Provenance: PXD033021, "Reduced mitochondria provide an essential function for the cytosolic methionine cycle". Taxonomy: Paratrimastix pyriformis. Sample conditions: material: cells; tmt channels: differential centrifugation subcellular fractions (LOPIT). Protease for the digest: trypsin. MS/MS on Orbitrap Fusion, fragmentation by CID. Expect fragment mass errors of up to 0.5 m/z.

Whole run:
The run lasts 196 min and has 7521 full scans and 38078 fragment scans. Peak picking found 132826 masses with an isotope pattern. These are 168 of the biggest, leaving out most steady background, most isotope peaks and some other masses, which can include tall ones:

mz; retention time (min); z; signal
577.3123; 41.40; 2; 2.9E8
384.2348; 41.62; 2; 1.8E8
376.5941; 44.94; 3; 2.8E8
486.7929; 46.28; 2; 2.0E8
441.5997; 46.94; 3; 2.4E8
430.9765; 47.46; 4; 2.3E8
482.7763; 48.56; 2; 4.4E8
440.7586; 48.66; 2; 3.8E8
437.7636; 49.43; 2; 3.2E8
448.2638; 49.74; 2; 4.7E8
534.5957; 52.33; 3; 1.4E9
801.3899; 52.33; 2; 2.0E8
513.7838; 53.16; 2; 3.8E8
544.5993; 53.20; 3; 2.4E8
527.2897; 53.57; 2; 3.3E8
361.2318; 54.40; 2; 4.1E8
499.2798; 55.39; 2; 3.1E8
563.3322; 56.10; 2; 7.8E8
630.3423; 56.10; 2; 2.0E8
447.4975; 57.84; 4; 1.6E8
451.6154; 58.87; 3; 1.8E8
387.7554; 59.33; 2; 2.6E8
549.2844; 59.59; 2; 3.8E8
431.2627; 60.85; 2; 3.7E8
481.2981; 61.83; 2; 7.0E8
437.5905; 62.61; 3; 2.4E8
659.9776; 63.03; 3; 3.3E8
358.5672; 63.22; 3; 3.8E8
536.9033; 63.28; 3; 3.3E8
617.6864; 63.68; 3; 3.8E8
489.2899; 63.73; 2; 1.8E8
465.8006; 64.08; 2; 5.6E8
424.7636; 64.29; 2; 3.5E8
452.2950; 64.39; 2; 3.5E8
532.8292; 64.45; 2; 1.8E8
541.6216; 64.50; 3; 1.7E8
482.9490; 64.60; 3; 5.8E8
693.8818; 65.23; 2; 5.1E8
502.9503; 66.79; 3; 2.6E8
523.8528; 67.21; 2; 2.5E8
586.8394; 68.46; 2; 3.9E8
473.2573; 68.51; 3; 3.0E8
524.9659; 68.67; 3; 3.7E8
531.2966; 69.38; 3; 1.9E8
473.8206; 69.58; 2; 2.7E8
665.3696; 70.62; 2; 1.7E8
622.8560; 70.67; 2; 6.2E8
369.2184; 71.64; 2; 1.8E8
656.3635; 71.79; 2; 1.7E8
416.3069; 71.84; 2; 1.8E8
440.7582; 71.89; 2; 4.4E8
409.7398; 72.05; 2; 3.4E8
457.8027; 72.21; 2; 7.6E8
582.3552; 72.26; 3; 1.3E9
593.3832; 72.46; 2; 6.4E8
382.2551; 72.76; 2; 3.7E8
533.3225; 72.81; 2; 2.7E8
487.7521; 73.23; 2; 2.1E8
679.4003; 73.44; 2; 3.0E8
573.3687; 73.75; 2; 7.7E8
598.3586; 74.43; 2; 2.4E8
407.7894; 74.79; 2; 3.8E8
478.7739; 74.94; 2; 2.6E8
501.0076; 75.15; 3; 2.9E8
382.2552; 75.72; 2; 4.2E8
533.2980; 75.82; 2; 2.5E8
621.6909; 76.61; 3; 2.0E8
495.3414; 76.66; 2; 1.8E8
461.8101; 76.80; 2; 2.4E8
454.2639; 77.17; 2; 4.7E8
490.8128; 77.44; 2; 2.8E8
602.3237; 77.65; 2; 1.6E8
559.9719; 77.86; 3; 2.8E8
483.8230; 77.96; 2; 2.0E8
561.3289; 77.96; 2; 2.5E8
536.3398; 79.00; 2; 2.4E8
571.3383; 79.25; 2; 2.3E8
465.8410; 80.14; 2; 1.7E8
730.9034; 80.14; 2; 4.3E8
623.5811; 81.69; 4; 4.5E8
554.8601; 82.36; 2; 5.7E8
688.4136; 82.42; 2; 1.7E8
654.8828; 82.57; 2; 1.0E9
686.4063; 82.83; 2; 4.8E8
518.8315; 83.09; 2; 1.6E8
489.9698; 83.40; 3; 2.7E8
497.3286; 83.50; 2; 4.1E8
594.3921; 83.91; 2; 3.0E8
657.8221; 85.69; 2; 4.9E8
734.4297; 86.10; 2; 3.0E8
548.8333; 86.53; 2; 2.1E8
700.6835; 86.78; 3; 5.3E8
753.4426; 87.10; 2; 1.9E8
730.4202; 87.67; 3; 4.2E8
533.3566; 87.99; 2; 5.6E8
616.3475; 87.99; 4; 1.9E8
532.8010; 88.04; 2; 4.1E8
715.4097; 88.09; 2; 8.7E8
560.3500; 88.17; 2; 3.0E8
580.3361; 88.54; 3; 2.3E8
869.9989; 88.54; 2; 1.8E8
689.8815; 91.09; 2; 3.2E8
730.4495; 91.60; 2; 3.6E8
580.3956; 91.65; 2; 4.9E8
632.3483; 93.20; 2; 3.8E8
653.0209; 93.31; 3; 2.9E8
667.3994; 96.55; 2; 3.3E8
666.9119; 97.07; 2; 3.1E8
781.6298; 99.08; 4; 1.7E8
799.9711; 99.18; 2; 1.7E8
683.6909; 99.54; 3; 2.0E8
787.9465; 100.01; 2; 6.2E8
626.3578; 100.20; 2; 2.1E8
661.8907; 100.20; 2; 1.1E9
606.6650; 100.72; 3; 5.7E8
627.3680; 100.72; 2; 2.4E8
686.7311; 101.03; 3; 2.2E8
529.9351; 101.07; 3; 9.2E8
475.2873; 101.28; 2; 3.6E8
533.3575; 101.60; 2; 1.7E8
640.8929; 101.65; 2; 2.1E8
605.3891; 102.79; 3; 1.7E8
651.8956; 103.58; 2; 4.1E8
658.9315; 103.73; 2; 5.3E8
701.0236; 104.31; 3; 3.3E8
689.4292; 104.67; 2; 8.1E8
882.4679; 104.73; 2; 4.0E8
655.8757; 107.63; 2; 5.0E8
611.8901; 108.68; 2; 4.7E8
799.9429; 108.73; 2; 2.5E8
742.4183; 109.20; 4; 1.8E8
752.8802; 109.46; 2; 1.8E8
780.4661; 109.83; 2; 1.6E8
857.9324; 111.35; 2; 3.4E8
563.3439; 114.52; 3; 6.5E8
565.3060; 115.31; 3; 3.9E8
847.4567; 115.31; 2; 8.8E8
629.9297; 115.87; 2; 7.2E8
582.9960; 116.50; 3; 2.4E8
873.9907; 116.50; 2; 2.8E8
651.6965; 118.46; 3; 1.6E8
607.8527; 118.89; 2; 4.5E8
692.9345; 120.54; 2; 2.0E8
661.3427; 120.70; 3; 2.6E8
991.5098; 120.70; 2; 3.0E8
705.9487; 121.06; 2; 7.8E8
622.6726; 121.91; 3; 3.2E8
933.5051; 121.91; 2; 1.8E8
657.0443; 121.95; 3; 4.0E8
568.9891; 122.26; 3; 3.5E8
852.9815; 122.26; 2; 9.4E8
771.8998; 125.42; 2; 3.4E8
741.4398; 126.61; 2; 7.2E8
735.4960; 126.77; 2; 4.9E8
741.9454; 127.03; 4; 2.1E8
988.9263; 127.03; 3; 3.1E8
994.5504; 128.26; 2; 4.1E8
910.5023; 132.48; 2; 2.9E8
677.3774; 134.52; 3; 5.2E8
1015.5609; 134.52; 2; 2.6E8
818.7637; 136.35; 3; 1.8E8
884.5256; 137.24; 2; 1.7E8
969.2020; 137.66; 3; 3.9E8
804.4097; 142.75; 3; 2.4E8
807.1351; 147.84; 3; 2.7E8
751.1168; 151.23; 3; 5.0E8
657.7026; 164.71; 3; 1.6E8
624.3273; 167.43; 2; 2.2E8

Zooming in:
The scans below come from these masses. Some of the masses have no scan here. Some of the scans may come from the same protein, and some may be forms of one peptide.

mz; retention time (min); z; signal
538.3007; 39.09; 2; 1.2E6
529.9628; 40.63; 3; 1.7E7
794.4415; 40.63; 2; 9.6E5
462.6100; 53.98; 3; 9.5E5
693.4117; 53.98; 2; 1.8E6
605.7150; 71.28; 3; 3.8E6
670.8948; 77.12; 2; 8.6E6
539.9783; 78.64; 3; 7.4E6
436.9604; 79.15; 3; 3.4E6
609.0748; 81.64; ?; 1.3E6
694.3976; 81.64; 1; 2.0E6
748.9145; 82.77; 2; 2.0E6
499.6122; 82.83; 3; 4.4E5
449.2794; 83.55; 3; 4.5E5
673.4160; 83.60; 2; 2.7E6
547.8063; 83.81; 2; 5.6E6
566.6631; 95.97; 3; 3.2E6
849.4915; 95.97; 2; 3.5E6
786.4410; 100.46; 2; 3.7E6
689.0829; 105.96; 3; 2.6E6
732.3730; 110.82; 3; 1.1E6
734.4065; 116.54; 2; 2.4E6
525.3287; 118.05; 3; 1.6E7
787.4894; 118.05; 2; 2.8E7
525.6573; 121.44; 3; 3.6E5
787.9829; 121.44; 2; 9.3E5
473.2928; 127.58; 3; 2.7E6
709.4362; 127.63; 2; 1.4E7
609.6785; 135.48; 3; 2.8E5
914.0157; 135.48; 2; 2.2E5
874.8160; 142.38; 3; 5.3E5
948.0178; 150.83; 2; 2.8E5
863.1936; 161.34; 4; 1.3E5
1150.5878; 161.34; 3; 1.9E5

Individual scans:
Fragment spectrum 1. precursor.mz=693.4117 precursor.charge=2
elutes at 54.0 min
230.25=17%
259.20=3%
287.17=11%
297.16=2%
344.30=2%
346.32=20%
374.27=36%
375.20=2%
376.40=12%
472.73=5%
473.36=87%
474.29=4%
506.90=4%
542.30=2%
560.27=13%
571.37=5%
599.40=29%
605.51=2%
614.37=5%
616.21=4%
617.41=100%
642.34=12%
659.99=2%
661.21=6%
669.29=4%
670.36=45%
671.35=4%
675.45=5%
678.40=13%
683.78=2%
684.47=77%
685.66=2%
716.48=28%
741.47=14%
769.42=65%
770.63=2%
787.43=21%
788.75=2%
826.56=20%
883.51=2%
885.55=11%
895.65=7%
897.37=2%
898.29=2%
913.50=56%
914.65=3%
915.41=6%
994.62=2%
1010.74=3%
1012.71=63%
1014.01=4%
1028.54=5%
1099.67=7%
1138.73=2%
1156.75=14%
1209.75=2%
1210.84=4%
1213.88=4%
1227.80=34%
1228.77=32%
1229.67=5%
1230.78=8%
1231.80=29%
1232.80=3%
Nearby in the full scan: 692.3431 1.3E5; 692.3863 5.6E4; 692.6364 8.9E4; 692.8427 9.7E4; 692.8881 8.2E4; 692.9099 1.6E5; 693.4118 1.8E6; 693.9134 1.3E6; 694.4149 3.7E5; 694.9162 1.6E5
ID: [TMT6plex]-GSPQAVGSPK[TMT6plex], high
Protein: BOS complex subunit NCLN (PAPYR_1996, A0ABQ8UQJ0)
Ions assigned:
  376.40 y1 +K[TMT6plex]
  473.36 y2 +P
  560.27 y3 +S
  617.41 y4 +G
  716.48 y5 +V
  787.43 y6 +A
  1012.71 y8 +PQ
  506.90 y8^2
  1099.67 y9 +S
  287.17 b1 +[TMT6plex]-G
  374.27 b2 +S
  599.40 b4 +PQ
  670.36 b5 +A
  769.42 b6 +V
  826.56 b7 +G
  913.50 b8 +S
  542.30 y3-18
  994.62 y8-18
  895.65 b8-18
  259.20 a1
  346.32 a2
  571.37 a4
  642.34 a5
  741.47 a6
  885.55 a8
  684.47 p-18^2
  375.20 b2 iso1
  474.29 y2 iso1
  671.35 b5 iso1
  914.65 b8 iso1

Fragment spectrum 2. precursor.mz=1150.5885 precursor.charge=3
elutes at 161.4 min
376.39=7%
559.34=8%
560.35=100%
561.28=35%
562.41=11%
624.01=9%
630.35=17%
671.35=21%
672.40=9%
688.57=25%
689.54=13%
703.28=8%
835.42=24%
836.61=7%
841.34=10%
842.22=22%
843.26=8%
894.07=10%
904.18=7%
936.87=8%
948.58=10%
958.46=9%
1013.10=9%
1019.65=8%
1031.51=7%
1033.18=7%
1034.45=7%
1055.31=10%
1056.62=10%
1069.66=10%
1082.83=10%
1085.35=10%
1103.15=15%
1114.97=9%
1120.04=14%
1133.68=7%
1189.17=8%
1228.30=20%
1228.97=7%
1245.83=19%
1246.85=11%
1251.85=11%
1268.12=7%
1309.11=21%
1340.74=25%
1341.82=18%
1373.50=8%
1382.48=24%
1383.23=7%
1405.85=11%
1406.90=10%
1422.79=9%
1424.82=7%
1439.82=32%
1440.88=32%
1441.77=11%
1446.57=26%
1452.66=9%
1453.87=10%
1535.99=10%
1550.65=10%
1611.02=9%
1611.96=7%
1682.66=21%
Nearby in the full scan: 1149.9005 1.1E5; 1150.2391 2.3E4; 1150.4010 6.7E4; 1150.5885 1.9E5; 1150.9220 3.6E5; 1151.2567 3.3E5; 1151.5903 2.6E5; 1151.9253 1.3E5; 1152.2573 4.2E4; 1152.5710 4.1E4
ID: [TMT6plex]-WTLPDGQEALVGNASFEC[Carbamidomethyl]PEALFQPSK[TMT6plex], high
Protein: Actin (PAPYR_2282, A0ABQ8UT34)
Ions assigned:
  376.39 y1 +K[TMT6plex]
  560.35 y3 +PS
  688.57 y4 +Q
  835.42 y5 +F
  948.58 y6 +L
  1019.65 y7 +A
  1245.83 y9 +PE
  1405.85 y10 +C[Carbamidomethyl]
  703.28 y10^2
  630.35 b3 +[TMT6plex]-WTL
  1340.74 b10
  1439.82 b11 +V
  1611.02 b13 +GN
  958.46 b16^2 +ASF
  1251.85 b21^2
  1422.79 b11-17
  671.35 y4-17 or b10^2
  841.34 b14^2 or y12^2
  1103.15 b18^2 or y18-18^2
  561.28 y3 iso1
  689.54 y4 iso1
  836.61 y5 iso1
  1246.85 y9 iso1
  1341.82 b10 iso1
  1406.90 y10 iso1
  1440.88 b11 iso1
  1611.96 b13 iso1

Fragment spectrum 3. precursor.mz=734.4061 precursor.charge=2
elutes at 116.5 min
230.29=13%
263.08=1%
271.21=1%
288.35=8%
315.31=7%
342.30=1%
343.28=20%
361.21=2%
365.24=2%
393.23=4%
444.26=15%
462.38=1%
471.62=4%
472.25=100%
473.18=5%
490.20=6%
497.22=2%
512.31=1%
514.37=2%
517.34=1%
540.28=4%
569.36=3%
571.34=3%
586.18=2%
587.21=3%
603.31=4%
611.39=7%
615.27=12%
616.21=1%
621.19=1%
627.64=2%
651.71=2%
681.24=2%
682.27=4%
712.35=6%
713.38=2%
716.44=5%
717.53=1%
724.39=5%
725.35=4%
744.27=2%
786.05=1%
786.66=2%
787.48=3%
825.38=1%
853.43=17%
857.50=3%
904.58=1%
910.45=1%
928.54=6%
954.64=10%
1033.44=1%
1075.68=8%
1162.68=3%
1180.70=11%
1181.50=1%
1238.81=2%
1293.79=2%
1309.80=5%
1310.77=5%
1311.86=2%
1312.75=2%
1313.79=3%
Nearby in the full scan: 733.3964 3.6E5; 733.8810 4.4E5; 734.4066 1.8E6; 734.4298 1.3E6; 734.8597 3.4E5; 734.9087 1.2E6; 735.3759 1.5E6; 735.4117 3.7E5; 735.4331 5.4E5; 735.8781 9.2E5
ID: [TMT6plex]-YFALETPELR, high
Protein: BOS complex subunit NCLN (PAPYR_1996, A0ABQ8UQJ0)
Ions assigned:
  288.35 y2 +LR
  514.37 y4 +PE
  615.27 y5 +T
  744.27 y6 +E
  857.50 y7 +L
  928.54 y8 +A
  1075.68 y9 +F
  393.23 b1 +[TMT6plex]-Y
  540.28 b2 +F
  611.39 b3 +A
  724.39 b4 +L
  853.43 b5 +E
  954.64 b6 +T
  1180.70 b8 +PE
  497.22 y4-17
  1162.68 b8-18
  616.21 y5 iso1
  1181.50 b8 iso1

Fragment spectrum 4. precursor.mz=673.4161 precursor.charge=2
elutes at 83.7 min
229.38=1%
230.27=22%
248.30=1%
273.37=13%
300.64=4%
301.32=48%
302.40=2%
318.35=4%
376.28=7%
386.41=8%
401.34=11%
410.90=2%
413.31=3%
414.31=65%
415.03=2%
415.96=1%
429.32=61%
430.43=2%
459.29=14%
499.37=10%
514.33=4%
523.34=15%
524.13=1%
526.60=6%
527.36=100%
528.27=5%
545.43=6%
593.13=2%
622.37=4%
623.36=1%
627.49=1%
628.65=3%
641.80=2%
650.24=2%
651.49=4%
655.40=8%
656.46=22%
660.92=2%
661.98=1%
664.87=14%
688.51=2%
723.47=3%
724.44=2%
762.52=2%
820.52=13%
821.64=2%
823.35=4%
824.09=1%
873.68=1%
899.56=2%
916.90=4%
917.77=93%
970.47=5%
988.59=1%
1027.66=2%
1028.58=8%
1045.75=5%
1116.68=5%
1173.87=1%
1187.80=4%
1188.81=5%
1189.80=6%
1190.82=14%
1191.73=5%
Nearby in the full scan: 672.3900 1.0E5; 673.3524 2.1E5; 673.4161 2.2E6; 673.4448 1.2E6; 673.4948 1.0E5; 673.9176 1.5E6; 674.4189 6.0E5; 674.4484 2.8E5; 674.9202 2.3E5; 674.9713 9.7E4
ID: [TMT6plex]-AQPPTVFK[TMT6plex], high
Protein: ubiquitinyl hydrolase 1 (PAPYR_3697, A0ABQ8UU85)
Ions assigned:
  376.28 y1 +K[TMT6plex]
  523.34 y2 +F
  622.37 y3 +V
  723.47 y4 +T
  820.52 y5 +P
  410.90 y5^2
  917.77 y6 +P
  459.29 y6^2
  1045.75 y7 +Q
  301.32 b1 +[TMT6plex]-A
  429.32 b2 +Q
  823.35 b6
  970.47 b7 +F
  1028.58 y7-17
  273.37 a1
  401.34 a2
  430.43 b2 iso1
  821.64 y5 iso1

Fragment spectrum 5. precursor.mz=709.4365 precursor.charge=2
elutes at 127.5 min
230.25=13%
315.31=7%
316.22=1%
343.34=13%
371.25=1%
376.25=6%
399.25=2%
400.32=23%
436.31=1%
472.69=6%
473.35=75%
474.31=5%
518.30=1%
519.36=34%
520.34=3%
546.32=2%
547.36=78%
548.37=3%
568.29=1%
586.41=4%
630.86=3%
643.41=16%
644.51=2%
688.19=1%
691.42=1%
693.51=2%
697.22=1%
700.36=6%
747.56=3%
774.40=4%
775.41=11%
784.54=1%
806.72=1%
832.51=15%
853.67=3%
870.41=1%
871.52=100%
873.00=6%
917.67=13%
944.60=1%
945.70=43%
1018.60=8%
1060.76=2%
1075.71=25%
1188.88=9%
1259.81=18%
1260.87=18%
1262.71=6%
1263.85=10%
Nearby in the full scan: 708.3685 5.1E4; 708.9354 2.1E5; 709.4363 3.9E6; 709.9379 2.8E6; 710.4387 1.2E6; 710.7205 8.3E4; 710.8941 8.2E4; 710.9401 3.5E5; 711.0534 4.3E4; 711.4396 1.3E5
ID: [TMT6plex]-LGFPMGLPK[TMT6plex], high
Protein: YeeE/YedE family protein (PAPYR_10562, A0ABQ8U5M0)
Ions assigned:
  376.25 y1 +K[TMT6plex]
  473.35 y2 +P
  586.41 y3 +L
  643.41 y4 +G
  774.40 y5 +M
  871.52 y6 +P
  1018.60 y7 +F
  1075.71 y8 +G
  343.34 b1 +[TMT6plex]-L
  400.32 b2 +G
  547.36 b3 +F
  775.41 b5 +PM
  832.51 b6 +G
  945.70 b7 +L
  315.31 a1
  519.36 a3
  747.56 a5
  917.67 a7
  700.36 p-18^2
  474.31 y2 iso1
  548.37 b3 iso1

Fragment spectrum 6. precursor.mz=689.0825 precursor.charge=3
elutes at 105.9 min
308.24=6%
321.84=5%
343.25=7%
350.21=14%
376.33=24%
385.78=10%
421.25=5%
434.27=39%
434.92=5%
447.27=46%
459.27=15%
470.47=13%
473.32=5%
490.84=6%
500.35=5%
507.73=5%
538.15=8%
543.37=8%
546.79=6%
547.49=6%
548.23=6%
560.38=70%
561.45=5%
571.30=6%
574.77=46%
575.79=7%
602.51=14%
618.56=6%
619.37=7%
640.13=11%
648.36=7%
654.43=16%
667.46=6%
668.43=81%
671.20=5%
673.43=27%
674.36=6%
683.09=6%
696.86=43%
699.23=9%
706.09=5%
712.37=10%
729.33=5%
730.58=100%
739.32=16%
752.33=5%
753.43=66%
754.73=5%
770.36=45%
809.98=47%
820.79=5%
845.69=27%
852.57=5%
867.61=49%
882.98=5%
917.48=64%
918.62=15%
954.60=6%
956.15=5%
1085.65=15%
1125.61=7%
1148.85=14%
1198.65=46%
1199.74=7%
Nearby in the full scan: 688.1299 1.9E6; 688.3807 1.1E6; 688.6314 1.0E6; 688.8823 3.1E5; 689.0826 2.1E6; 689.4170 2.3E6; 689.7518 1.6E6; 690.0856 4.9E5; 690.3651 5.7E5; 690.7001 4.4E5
ID: [TMT6plex]-AAQAAGAFPAIHGIIAK[TMT6plex], high
Protein: UV-damage endonuclease (PAPYR_2137, A0ABQ8UQX1)
Ions assigned:
  376.33 y1 +K[TMT6plex]
  447.27 y2 +A
  560.38 y3 +I
  673.43 y4 +I
  730.58 y5 +G
  867.61 y6 +H
  434.27 y6^2
  490.84 y7^2 +I
  1148.85 y9 +PA
  574.77 y9^2
  648.36 y10^2 +F
  882.98 y16^2
  500.35 b3 +[TMT6plex]-AAQ
  571.30 b4 +A
  699.23 b6 +AG
  350.21 b6^2
  770.36 b7 +A
  385.78 b7^2
  917.48 b8 +F
  459.27 b8^2
  507.73 b9^2 +P
  1085.65 b10 +A
  1198.65 b11 +I
  668.43 b12^2 +H
  696.86 b13^2 +G
  753.43 b14^2 +I
  809.98 b15^2 +I
  845.69 b16^2 +A
  752.33 b7-18
  712.37 y12^2 or y5-18
  561.45 y3 iso1
  674.36 y4 iso1
  918.62 b8 iso1
  1199.74 b11 iso1

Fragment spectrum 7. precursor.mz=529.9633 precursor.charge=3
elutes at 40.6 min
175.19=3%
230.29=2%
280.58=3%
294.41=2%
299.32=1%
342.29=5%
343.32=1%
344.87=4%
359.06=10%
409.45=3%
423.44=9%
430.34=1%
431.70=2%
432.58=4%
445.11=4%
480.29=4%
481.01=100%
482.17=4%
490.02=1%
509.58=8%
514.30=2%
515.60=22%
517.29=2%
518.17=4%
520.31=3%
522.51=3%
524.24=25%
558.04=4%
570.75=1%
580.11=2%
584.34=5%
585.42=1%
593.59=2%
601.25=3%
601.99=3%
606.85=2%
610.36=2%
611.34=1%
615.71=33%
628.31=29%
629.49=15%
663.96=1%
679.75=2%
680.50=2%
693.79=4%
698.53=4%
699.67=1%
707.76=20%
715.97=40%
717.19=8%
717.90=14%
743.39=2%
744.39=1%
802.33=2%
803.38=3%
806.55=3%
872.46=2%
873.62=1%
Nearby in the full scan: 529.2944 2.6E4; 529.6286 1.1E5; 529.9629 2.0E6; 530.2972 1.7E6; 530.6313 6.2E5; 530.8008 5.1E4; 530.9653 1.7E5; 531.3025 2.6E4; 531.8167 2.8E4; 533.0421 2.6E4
ID: [TMT6plex]-K[TMT6plex]EEDTPAPSR, fairly high
Protein: BOS complex subunit NCLN (PAPYR_1996, A0ABQ8UQJ0)
Ions assigned:
  175.19 y1 +R
  628.31 y6
  743.39 y7 +D
  423.44 b3^2 +[TMT6plex]-K[TMT6plex]EE
  481.01 b4^2 +D
  580.11 b6^2 +TP
  615.71 b7^2 +A
  707.76 b9^2 +PS
  359.06 y3 or b2^2
  524.24 p-18^3
  629.49 y6 iso1
  744.39 y7 iso1

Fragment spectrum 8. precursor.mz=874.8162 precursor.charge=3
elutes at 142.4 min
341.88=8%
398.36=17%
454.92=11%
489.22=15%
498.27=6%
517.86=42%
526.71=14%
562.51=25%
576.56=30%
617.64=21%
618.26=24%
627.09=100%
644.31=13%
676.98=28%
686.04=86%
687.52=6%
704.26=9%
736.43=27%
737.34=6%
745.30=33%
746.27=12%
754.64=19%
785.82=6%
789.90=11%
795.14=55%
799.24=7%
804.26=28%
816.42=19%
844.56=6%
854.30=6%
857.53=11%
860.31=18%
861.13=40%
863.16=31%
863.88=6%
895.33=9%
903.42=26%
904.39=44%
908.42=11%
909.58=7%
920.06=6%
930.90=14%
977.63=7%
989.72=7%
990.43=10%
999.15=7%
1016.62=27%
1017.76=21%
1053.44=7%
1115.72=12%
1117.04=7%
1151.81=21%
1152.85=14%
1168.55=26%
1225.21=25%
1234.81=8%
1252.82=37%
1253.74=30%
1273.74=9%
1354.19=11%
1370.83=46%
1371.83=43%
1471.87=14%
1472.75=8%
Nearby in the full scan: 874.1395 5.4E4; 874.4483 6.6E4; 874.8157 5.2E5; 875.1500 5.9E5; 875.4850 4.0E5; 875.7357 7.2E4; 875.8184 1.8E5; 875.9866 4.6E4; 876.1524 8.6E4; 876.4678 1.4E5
ID: [TMT6plex]-DHAELLSGVTPGTVLSATDQLLR, high
Protein: UV-damage endonuclease (PAPYR_2137, A0ABQ8UQX1)
Ions assigned:
  644.31 y5
  745.30 y6 +T
  816.42 y7 +A
  903.42 y8 +S
  1016.62 y9 +L
  1115.72 y10 +V
  1273.74 y12 +GT
  1370.83 y13 +P
  686.04 y13^2
  1471.87 y14 +T
  736.43 y14^2
  785.82 y15^2 +V
  341.88 b4^2
  398.36 b5^2 +L
  908.42 b6 +L
  454.92 b6^2
  498.27 b7^2 +S
  526.71 b8^2 +G
  1151.81 b9 +V
  576.56 b9^2
  1252.82 b10 +T
  627.09 b10^2
  704.26 b12^2 +PG
  754.64 b13^2 +T
  804.26 b14^2 +V
  904.39 b16^2 +LS
  990.43 b18^2 +AT
  1168.55 b21^2 +DQL
  676.98 y13-18^2
  977.63 b7-18
  1234.81 b10-18
  746.27 y6 iso1
  909.58 b6 iso1
  1017.76 y9 iso1
  1152.85 b9 iso1
  1253.74 b10 iso1
  1371.83 y13 iso1
  1472.75 y14 iso1

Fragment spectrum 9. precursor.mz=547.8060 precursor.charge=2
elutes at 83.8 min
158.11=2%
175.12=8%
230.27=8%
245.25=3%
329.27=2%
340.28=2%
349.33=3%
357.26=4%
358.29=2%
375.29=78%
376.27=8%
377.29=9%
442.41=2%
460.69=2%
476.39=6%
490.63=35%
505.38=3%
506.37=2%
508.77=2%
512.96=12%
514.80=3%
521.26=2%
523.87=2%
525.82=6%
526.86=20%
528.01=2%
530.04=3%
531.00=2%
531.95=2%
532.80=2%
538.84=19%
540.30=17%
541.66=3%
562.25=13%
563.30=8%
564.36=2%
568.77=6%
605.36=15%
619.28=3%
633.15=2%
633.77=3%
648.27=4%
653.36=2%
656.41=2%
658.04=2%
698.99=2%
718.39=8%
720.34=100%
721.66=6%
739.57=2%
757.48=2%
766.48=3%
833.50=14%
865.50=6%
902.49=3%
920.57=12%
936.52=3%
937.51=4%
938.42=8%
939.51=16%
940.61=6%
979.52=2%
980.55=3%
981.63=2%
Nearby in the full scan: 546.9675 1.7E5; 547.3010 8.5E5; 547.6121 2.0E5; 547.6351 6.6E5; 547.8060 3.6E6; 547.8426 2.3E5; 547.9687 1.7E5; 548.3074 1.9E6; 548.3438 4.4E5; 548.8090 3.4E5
ID: [TMT6plex]-FVEDLSR, high
Protein: ubiquitinyl hydrolase 1 (PAPYR_3697, A0ABQ8UU85)
Ions assigned:
  175.12 y1 +R
  375.29 y3 +LS
  619.28 y5 +ED
  718.39 y6 +V
  377.29 b1 +[TMT6plex]-F
  476.39 b2 +V
  605.36 b3 +E
  720.34 b4 +D
  833.50 b5 +L
  920.57 b6 +S
  245.25 y2-17
  357.26 y3-18
  902.49 b6-18
  349.33 a1
  538.84 p-18^2
  376.27 y3 iso1

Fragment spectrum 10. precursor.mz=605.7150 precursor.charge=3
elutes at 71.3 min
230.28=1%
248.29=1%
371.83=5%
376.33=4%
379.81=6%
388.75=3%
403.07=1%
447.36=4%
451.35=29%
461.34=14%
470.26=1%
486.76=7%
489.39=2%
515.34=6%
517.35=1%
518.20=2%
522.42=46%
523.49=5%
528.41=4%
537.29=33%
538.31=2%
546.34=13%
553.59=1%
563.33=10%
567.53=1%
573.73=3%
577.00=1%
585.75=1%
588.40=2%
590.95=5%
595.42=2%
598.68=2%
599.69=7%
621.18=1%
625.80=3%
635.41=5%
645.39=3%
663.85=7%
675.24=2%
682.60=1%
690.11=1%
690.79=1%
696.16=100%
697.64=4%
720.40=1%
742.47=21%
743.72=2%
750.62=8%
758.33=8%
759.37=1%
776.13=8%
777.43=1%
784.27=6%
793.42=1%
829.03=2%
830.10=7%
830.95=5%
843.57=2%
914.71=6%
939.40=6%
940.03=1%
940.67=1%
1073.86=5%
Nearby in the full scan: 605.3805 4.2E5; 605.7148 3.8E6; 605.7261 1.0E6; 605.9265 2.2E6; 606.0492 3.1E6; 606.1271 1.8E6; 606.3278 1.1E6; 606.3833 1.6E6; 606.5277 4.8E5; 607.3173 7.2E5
ID: [TMT6plex]-K[TMT6plex]AGADATPVGLK[TMT6plex], high
Protein: ubiquitinyl hydrolase 1 (PAPYR_3697, A0ABQ8UU85)
Ions assigned:
  376.33 y1 +K[TMT6plex]
  546.34 y3 +GL
  645.39 y4 +V
  742.47 y5 +P
  371.83 y5^2
  843.57 y6 +T
  914.71 y7 +A
  515.34 y8^2 +D
  451.35 b5^2
  486.76 b6^2 +A
  1073.86 b7 +T
  537.29 b7^2
  635.41 b9^2 +PV
  663.85 b10^2 +G

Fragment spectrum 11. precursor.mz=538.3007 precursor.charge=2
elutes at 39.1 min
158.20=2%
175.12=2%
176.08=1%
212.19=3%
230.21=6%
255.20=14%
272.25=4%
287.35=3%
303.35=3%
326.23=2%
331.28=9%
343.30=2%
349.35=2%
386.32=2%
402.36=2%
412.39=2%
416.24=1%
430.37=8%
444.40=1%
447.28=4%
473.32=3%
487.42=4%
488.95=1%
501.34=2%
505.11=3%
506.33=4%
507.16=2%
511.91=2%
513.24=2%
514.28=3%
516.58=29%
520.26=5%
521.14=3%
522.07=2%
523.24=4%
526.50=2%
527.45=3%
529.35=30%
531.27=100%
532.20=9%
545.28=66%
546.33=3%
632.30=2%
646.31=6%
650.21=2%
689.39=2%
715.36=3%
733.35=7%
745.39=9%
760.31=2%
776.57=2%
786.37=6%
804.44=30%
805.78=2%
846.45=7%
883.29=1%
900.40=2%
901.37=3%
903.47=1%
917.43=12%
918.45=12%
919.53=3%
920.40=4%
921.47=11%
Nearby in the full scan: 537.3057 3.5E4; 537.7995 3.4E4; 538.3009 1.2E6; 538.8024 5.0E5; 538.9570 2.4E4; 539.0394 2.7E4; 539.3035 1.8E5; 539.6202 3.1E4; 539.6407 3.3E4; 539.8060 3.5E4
ID: [TMT6plex]-TVDSTAPR, high
Protein: BOS complex subunit NCLN (PAPYR_1996, A0ABQ8UQJ0)
Ions assigned:
  175.12 y1 +R
  272.25 y2 +P
  531.27 y5 +STA
  646.31 y6 +D
  745.39 y7 +V
  331.28 b1 +[TMT6plex]-T
  430.37 b2 +V
  545.28 b3 +D
  632.30 b4 +S
  733.35 b5 +T
  804.44 b6 +A
  901.37 b7 +P
  255.20 y2-17
  513.24 y5-18
  514.28 y5-17
  527.45 b3-18
  715.36 b5-18
  786.37 b6-18
  303.35 a1
  529.35 p-18^2
  532.20 y5 iso1
  546.33 b3 iso1

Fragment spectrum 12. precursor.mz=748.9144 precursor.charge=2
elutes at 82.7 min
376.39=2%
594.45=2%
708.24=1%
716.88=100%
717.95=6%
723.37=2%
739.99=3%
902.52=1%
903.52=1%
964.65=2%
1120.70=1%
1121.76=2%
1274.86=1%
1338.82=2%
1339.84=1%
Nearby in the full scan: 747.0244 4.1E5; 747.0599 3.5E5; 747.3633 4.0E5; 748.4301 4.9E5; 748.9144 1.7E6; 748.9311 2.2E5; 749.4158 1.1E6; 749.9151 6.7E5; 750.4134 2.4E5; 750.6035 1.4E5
ID: [TMT6plex]-M[Oxidation]GVQLSMEK[TMT6plex], fairly high
Protein: BOS complex subunit NCLN (PAPYR_1996, A0ABQ8UQJ0)
Ions assigned:
  376.39 y1 +K[TMT6plex]
  739.99 p-18^2

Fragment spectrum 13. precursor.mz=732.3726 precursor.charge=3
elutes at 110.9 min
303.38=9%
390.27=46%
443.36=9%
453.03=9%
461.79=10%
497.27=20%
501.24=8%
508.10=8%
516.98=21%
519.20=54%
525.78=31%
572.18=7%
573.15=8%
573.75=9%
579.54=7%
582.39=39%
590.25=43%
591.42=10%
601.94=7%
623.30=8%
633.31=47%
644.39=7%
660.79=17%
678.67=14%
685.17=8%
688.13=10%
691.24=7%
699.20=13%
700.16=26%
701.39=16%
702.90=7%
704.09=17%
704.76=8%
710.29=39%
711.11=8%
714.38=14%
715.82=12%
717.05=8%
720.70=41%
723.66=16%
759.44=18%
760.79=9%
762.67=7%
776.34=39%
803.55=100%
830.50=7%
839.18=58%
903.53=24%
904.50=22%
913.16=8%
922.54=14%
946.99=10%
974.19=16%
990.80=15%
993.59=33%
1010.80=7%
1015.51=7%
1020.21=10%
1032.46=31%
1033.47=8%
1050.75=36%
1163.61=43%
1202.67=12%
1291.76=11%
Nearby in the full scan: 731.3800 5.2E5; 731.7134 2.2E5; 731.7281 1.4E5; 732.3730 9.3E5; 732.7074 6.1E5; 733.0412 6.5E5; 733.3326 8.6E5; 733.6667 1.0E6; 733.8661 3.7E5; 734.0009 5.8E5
ID: [TMT6plex]-GGSTLNYAGIQQWAESQR, high
Protein: BOS complex subunit NCLN (PAPYR_1996, A0ABQ8UQJ0)
Ions assigned:
  390.27 y3 +SQR
  519.20 y4 +E
  590.25 y5 +A
  776.34 y6 +W
  1032.46 y8 +QQ
  1202.67 y10 +GI
  601.94 y10^2
  759.44 b6
  922.54 b7 +Y
  461.79 b7^2
  993.59 b8 +A
  497.27 b8^2
  525.78 b9^2 +G
  1163.61 b10 +I
  582.39 b10^2
  1291.76 b11 +Q
  710.29 b12^2 +Q
  803.55 b13^2 +W
  839.18 b14^2 +A
  903.53 b15^2 +E
  946.99 b16^2 +S
  501.24 y4-18
  572.18 y5-18
  1015.51 y8-17
  516.98 y8^2 or b9-18^2
  591.42 y5 iso1

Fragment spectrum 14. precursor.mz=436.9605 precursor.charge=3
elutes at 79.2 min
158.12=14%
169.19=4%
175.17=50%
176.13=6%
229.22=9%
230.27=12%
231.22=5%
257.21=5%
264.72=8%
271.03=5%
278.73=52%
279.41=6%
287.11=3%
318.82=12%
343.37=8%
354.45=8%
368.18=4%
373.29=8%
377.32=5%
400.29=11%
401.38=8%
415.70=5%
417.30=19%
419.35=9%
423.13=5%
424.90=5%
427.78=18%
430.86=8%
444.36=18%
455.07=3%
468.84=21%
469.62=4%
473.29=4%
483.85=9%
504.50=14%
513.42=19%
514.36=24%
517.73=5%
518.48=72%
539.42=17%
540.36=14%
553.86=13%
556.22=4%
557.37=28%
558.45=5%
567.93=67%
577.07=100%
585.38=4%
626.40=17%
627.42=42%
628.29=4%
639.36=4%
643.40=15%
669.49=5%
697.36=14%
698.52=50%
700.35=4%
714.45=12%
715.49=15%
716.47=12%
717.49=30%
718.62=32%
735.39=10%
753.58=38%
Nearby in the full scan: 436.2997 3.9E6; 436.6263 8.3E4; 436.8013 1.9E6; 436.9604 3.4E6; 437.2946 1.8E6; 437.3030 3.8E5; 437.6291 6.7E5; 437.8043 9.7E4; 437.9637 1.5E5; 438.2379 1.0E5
ID: [TMT6plex]-LGRPVLAVVR, high
Protein: acetyl-CoA C-acetyltransferase (PAPYR_10367, A0ABQ8U685)
Ions assigned:
  175.17 y1 +R
  373.29 y3 +VV
  444.36 y4 +A
  557.37 y5 +L
  753.58 y7 +PV
  483.85 y9^2 +GR
  343.37 b1 +[TMT6plex]-L
  400.29 b2 +G
  278.73 b3^2 +R
  468.84 b7^2
  518.48 b8^2 +V
  567.93 b9^2 +V
  158.12 y1-17
  257.21 y2-17
  539.42 b3-17
  558.45 y5 iso1

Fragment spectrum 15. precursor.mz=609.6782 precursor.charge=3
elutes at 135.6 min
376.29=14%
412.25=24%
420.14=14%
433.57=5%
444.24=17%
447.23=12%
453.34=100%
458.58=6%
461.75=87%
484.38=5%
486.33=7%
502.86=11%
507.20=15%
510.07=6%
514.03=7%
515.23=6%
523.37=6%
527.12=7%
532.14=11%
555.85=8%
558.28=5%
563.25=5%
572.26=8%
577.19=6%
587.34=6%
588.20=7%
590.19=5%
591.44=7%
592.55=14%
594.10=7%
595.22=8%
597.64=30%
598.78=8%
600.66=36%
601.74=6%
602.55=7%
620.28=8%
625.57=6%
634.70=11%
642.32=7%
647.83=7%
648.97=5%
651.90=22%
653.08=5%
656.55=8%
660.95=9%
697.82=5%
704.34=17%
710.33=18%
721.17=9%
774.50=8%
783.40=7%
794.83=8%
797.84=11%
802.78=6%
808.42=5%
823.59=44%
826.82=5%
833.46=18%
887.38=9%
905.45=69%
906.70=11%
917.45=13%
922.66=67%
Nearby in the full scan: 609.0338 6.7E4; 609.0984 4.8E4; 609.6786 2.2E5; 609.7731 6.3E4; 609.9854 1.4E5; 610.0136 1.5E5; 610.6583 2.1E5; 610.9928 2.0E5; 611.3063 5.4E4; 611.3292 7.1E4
ID: [TMT6plex]-GYLFLVPSTISSASR, high
Protein: BOS complex subunit NCLN (PAPYR_1996, A0ABQ8UQJ0)
Ions assigned:
  420.14 y4
  507.20 y5 +S
  620.28 y6 +I
  808.42 y8 +ST
  905.45 y9 +P
  453.34 y9^2
  502.86 y10^2 +V
  563.25 b3 +[TMT6plex]-GYL
  710.33 b4 +F
  823.59 b5 +L
  412.25 b5^2
  922.66 b6 +V
  461.75 b6^2
  660.95 b10^2
  783.40 b13^2 +SSA
  887.38 y9-18
  444.24 y9-18^2
  651.90 b10-18^2
  704.34 b11^2 or y7-17

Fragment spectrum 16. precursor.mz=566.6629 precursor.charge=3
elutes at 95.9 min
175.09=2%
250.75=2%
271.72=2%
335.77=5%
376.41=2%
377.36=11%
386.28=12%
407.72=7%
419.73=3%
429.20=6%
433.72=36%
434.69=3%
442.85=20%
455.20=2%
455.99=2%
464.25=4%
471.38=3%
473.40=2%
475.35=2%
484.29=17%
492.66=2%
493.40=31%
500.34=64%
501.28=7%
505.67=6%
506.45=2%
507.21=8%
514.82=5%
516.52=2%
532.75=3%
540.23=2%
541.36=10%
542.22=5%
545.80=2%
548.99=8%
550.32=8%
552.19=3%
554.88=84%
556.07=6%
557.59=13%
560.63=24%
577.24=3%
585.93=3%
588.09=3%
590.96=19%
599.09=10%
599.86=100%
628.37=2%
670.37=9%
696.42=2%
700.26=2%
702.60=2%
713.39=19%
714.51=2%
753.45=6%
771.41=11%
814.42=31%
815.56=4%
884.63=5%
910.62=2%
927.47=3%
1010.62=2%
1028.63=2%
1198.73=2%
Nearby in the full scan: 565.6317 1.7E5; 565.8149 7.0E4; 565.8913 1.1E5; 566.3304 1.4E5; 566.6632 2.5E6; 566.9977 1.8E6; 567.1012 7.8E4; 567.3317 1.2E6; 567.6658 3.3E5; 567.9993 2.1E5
ID: [TMT6plex]-AQLQTLTNVPVER, high
Protein: ubiquitinyl hydrolase 1 (PAPYR_3697, A0ABQ8UU85)
Ions assigned:
  175.09 y1 +R
  500.34 y4 +PVE
  250.75 y4^2
  713.39 y6 +NV
  814.42 y7 +T
  407.72 y7^2
  927.47 y8 +L
  464.25 y8^2
  1028.63 y9 +T
  514.82 y9^2
  429.20 b2 +[TMT6plex]-AQ
  670.37 b4 +LQ
  771.41 b5 +T
  884.63 b6 +L
  442.85 b6^2
  493.40 b7^2 +T
  550.32 b8^2 +N
  1198.73 b9 +V
  599.86 b9^2
  455.20 y8-18^2
  433.72 b6-18^2
  484.29 b7-18^2
  541.36 b8-18^2
  590.96 b9-18^2
  386.28 b5^2 or y3-17
  560.63 p-18^3
  501.28 y4 iso1
  714.51 y6 iso1
  815.56 y7 iso1

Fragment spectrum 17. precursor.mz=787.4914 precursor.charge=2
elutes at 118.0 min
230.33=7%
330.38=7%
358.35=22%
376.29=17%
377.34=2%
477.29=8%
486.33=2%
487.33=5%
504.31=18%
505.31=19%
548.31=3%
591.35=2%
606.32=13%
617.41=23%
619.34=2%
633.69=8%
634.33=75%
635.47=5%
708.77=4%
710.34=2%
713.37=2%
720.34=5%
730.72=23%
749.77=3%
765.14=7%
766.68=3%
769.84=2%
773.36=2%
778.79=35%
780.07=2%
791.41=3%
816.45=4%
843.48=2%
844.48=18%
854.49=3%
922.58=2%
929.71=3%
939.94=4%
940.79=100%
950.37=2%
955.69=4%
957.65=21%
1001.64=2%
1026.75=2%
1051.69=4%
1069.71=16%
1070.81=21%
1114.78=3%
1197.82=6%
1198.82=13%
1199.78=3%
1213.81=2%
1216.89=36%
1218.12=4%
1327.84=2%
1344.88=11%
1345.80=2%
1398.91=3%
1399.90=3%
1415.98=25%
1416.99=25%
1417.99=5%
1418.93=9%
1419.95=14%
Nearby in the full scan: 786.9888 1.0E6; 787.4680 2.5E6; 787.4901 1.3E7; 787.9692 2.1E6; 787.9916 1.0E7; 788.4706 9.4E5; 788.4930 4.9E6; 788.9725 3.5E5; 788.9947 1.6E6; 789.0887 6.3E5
ID: [TMT6plex]-QFEPILLQK[TMT6plex], high
Protein: BOS complex subunit NCLN (PAPYR_1996, A0ABQ8UQJ0)
Ions assigned:
  376.29 y1 +K[TMT6plex]
  504.31 y2 +Q
  730.72 y4 +LL
  940.79 y6 +PI
  1069.71 y7 +E
  1216.89 y8 +F
  358.35 b1 +[TMT6plex]-Q
  505.31 b2 +F
  634.33 b3 +E
  844.48 b5 +PI
  957.65 b6 +L
  1070.81 b7 +L
  1198.82 b8 +Q
  486.33 y2-18
  1051.69 y7-18
  713.37 b4-18
  330.38 a1
  477.29 a2
  606.32 a3
  816.45 a5
  929.71 a6
  617.41 y3 or b3-17
  778.79 p-18^2
  377.34 y1 iso1
  635.47 b3 iso1

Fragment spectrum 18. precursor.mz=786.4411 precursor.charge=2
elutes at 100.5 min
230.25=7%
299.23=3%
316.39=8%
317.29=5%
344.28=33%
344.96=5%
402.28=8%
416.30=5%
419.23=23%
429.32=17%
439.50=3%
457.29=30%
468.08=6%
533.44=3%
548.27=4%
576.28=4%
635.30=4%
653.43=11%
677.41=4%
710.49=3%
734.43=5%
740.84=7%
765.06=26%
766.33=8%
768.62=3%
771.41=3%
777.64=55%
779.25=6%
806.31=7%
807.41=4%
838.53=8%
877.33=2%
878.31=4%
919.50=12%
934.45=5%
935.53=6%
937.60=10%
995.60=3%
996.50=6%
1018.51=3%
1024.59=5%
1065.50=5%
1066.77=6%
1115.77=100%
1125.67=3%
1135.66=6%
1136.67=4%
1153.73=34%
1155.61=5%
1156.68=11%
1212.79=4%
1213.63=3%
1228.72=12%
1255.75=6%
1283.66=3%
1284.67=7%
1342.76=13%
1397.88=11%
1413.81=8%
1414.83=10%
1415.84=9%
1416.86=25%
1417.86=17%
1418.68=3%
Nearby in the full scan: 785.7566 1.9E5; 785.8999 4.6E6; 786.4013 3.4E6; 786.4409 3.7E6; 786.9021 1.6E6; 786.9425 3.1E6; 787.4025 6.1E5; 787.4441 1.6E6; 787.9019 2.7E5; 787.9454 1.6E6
ID: [TMT6plex]-NLPVGQVSEPFR, high
Protein: Peptidyl-prolyl cis-trans isomerase (PAPYR_93, A0ABQ8V1C1)
Ions assigned:
  419.23 y3 +PFR
  548.27 y4 +E
  635.30 y5 +S
  734.43 y6 +V
  919.50 y8 +GQ
  1018.51 y9 +V
  1115.77 y10 +P
  1228.72 y11 +L
  344.28 b1 +[TMT6plex]-N
  457.29 b2 +L
  653.43 b4 +PV
  710.49 b5 +G
  838.53 b6 +Q
  937.60 b7 +V
  1024.59 b8 +S
  1153.73 b9 +E
  1397.88 b11 +PF
  402.28 y3-17
  1135.66 b9-18
  316.39 a1
  429.32 a2
  1125.67 a9
  777.64 p-18^2

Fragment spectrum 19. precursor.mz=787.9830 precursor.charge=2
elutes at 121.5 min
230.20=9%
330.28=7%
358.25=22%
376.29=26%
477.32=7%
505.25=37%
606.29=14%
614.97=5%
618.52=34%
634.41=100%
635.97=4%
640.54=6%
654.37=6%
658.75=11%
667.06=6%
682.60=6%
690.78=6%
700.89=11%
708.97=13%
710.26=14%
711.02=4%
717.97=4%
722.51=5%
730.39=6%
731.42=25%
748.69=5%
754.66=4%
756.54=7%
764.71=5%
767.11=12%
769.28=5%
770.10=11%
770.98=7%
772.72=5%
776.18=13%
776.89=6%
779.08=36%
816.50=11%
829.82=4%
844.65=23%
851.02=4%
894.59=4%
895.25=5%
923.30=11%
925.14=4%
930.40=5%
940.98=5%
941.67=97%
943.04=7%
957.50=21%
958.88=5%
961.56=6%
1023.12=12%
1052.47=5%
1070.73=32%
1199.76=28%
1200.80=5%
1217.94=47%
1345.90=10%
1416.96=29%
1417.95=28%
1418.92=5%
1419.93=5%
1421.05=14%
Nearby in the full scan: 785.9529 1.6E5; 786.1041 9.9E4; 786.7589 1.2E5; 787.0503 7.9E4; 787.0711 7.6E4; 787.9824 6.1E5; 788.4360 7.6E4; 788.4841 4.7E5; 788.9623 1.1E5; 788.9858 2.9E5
Compared with scan 17, the neutral mass is about 0.98 Da heavier. Shared peaks include that scan's b1, b3, b6 and y1.
ID: [TMT6plex]-QFEPILLQ[Deamidated]K[TMT6plex], high
Protein: BOS complex subunit NCLN (PAPYR_1996, A0ABQ8UQJ0)
Ions assigned:
  376.29 y1 +K[TMT6plex]
  618.52 y3 +LQ[Deamidated]
  844.65 y5 +IL
  941.67 y6 +P
  1070.73 y7 +E
  1217.94 y8 +F
  358.25 b1 +[TMT6plex]-Q
  634.41 b3 +FE
  731.42 b4 +P
  957.50 b6 +IL
  1199.76 b8 +LQ[Deamidated]
  330.28 a1
  477.32 a2
  606.29 a3
  816.50 a5
  505.25 y2 or b2
  779.08 p-18^2

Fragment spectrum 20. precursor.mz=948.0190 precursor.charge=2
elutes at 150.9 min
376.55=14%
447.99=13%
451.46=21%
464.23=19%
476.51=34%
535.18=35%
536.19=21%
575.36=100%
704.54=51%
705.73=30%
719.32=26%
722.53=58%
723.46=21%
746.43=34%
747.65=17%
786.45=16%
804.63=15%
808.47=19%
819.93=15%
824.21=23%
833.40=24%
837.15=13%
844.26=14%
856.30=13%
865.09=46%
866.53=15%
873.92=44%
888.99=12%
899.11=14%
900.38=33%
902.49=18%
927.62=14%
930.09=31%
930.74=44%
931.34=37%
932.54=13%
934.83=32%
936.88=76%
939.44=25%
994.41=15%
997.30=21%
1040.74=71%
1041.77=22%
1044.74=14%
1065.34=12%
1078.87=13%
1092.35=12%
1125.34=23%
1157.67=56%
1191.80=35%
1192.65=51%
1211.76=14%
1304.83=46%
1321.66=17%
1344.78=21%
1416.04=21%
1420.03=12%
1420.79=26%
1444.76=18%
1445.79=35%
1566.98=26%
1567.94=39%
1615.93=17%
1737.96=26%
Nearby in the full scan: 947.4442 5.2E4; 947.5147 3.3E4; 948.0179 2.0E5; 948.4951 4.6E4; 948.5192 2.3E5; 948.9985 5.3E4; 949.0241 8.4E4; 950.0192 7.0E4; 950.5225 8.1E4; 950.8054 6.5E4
ID: [TMT6plex]-VFVEPTGLAWDYLR, very low
Protein: Protein kinase domain-containing protein (PAPYR_5306, A0ABQ8UN91), if the peptide is right
Ions assigned:
  451.46 y3 +YLR
  1191.80 y10
  1566.98 y13 +FVE
  476.51 b2 +[TMT6plex]-VF
  704.54 b4 +VE
  1044.74 a8
  939.44 p-18^2
  705.73 b4 iso1

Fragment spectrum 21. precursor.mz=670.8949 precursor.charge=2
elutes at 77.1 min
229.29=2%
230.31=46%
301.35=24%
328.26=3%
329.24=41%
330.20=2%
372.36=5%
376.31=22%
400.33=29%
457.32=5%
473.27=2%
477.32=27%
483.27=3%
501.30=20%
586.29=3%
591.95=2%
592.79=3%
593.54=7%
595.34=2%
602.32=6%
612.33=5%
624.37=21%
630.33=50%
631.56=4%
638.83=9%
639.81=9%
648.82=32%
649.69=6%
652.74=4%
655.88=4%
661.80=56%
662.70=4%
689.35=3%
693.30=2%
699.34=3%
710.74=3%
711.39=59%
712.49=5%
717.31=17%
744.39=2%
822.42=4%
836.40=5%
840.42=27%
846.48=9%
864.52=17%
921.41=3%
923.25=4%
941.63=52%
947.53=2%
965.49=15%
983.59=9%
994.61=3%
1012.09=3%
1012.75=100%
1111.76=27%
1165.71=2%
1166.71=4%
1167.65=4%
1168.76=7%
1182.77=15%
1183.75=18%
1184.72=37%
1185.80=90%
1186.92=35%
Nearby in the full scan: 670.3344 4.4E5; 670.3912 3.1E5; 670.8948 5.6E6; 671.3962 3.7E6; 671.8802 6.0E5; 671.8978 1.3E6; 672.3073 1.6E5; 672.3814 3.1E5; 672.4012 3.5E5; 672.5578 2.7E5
ID: [TMT6plex]-VATESFTK[TMT6plex], high
Protein: ubiquitinyl hydrolase 1 (PAPYR_3697, A0ABQ8UU85)
Ions assigned:
  376.31 y1 +K[TMT6plex]
  477.32 y2 +T
  624.37 y3 +F
  711.39 y4 +S
  840.42 y5 +E
  941.63 y6 +T
  1012.75 y7 +A
  329.24 b1 +[TMT6plex]-V
  400.33 b2 +A
  501.30 b3 +T
  630.33 b4 +E
  717.31 b5 +S
  864.52 b6 +F
  965.49 b7 +T
  822.42 y5-18
  994.61 y7-18
  483.27 b3-18
  612.33 b4-18
  699.34 b5-18
  846.48 b6-18
  947.53 b7-18
  301.35 a1
  372.36 a2
  473.27 a3
  602.32 a4
  689.35 a5
  661.80 p-18^2
  712.49 y4 iso1

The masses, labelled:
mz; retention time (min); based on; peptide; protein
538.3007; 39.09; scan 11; [TMT6plex]-TVDSTAPR; BOS complex subunit NCLN (A0ABQ8UQJ0)
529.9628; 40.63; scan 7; [TMT6plex]-K[TMT6plex]EEDTPAPSR; BOS complex subunit NCLN (A0ABQ8UQJ0)
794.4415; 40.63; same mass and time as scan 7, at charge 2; [TMT6plex]-K[TMT6plex]EEDTPAPSR; BOS complex subunit NCLN (A0ABQ8UQJ0)
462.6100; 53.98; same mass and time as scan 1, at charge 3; [TMT6plex]-GSPQAVGSPK[TMT6plex]; BOS complex subunit NCLN (A0ABQ8UQJ0)
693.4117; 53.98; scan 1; [TMT6plex]-GSPQAVGSPK[TMT6plex]; BOS complex subunit NCLN (A0ABQ8UQJ0)
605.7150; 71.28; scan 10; [TMT6plex]-K[TMT6plex]AGADATPVGLK[TMT6plex]; ubiquitinyl hydrolase 1 (A0ABQ8UU85)
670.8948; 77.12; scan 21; [TMT6plex]-VATESFTK[TMT6plex]; ubiquitinyl hydrolase 1 (A0ABQ8UU85)
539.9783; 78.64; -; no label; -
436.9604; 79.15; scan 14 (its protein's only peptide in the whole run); [TMT6plex]-LGRPVLAVVR; acetyl-CoA C-acetyltransferase (A0ABQ8U685) (rests on one peptide)
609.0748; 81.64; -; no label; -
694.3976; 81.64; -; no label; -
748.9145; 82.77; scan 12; [TMT6plex]-M[Oxidation]GVQLSMEK[TMT6plex]; BOS complex subunit NCLN (A0ABQ8UQJ0)
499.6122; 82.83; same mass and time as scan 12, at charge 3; [TMT6plex]-M[Oxidation]GVQLSMEK[TMT6plex]; BOS complex subunit NCLN (A0ABQ8UQJ0)
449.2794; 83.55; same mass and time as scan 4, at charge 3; [TMT6plex]-AQPPTVFK[TMT6plex]; ubiquitinyl hydrolase 1 (A0ABQ8UU85)
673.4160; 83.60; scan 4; [TMT6plex]-AQPPTVFK[TMT6plex]; ubiquitinyl hydrolase 1 (A0ABQ8UU85)
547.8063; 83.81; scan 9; [TMT6plex]-FVEDLSR; ubiquitinyl hydrolase 1 (A0ABQ8UU85)
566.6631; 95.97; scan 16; [TMT6plex]-AQLQTLTNVPVER; ubiquitinyl hydrolase 1 (A0ABQ8UU85)
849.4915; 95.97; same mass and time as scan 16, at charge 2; [TMT6plex]-AQLQTLTNVPVER; ubiquitinyl hydrolase 1 (A0ABQ8UU85)
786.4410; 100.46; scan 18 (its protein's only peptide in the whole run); [TMT6plex]-NLPVGQVSEPFR; Peptidyl-prolyl cis-trans isomerase (A0ABQ8V1C1) (rests on one peptide)
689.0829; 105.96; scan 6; [TMT6plex]-AAQAAGAFPAIHGIIAK[TMT6plex]; UV-damage endonuclease (A0ABQ8UQX1)
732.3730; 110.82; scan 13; [TMT6plex]-GGSTLNYAGIQQWAESQR; BOS complex subunit NCLN (A0ABQ8UQJ0)
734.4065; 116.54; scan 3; [TMT6plex]-YFALETPELR; BOS complex subunit NCLN (A0ABQ8UQJ0)
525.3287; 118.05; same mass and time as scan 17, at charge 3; [TMT6plex]-QFEPILLQK[TMT6plex]; BOS complex subunit NCLN (A0ABQ8UQJ0)
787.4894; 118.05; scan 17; [TMT6plex]-QFEPILLQK[TMT6plex]; BOS complex subunit NCLN (A0ABQ8UQJ0)
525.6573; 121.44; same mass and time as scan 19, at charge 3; [TMT6plex]-QFEPILLQ[Deamidated]K[TMT6plex]; BOS complex subunit NCLN (A0ABQ8UQJ0)
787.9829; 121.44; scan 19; [TMT6plex]-QFEPILLQ[Deamidated]K[TMT6plex]; BOS complex subunit NCLN (A0ABQ8UQJ0)
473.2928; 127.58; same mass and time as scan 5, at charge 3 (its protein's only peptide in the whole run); [TMT6plex]-LGFPMGLPK[TMT6plex]; YeeE/YedE family protein (A0ABQ8U5M0) (rests on one peptide)
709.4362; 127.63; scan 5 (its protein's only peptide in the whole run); [TMT6plex]-LGFPMGLPK[TMT6plex]; YeeE/YedE family protein (A0ABQ8U5M0) (rests on one peptide)
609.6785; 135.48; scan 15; [TMT6plex]-GYLFLVPSTISSASR; BOS complex subunit NCLN (A0ABQ8UQJ0)
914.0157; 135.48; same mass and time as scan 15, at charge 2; [TMT6plex]-GYLFLVPSTISSASR; BOS complex subunit NCLN (A0ABQ8UQJ0)
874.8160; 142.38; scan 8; [TMT6plex]-DHAELLSGVTPGTVLSATDQLLR; UV-damage endonuclease (A0ABQ8UQX1)
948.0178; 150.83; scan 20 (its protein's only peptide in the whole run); [TMT6plex]-VFVEPTGLAWDYLR (only a guess); Protein kinase domain-containing protein (A0ABQ8UN91), if the peptide is right (rests on one peptide)
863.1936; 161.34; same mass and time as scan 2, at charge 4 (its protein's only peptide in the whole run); [TMT6plex]-WTLPDGQEALVGNASFEC[Carbamidomethyl]PEALFQPSK[TMT6plex]; Actin (A0ABQ8UT34) (rests on one peptide)
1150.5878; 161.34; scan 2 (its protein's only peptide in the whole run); [TMT6plex]-WTLPDGQEALVGNASFEC[Carbamidomethyl]PEALFQPSK[TMT6plex]; Actin (A0ABQ8UT34) (rests on one peptide)

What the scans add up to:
- Scans 1, 3, 7, 11, 12, 13, 15, 17 and 19: 8 peptides of BOS complex subunit NCLN (PAPYR_1996, A0ABQ8UQJ0). These scans cover residues 78-92, 97-105, 112-121, 143-152, 228-245, 267-274, 287-295 and 305-314 of its 528 residues.
- Scans 4, 9, 10, 16 and 21: 5 peptides of ubiquitinyl hydrolase 1 (PAPYR_3697, A0ABQ8UU85). These scans cover residues 46-66, 110-116, 121-132 and 289-296 of its 553 residues.
- Scans 6 and 8: 2 peptides of UV-damage endonuclease (PAPYR_2137, A0ABQ8UQX1). These scans cover residues 676-698 and 738-754 of its 787 residues.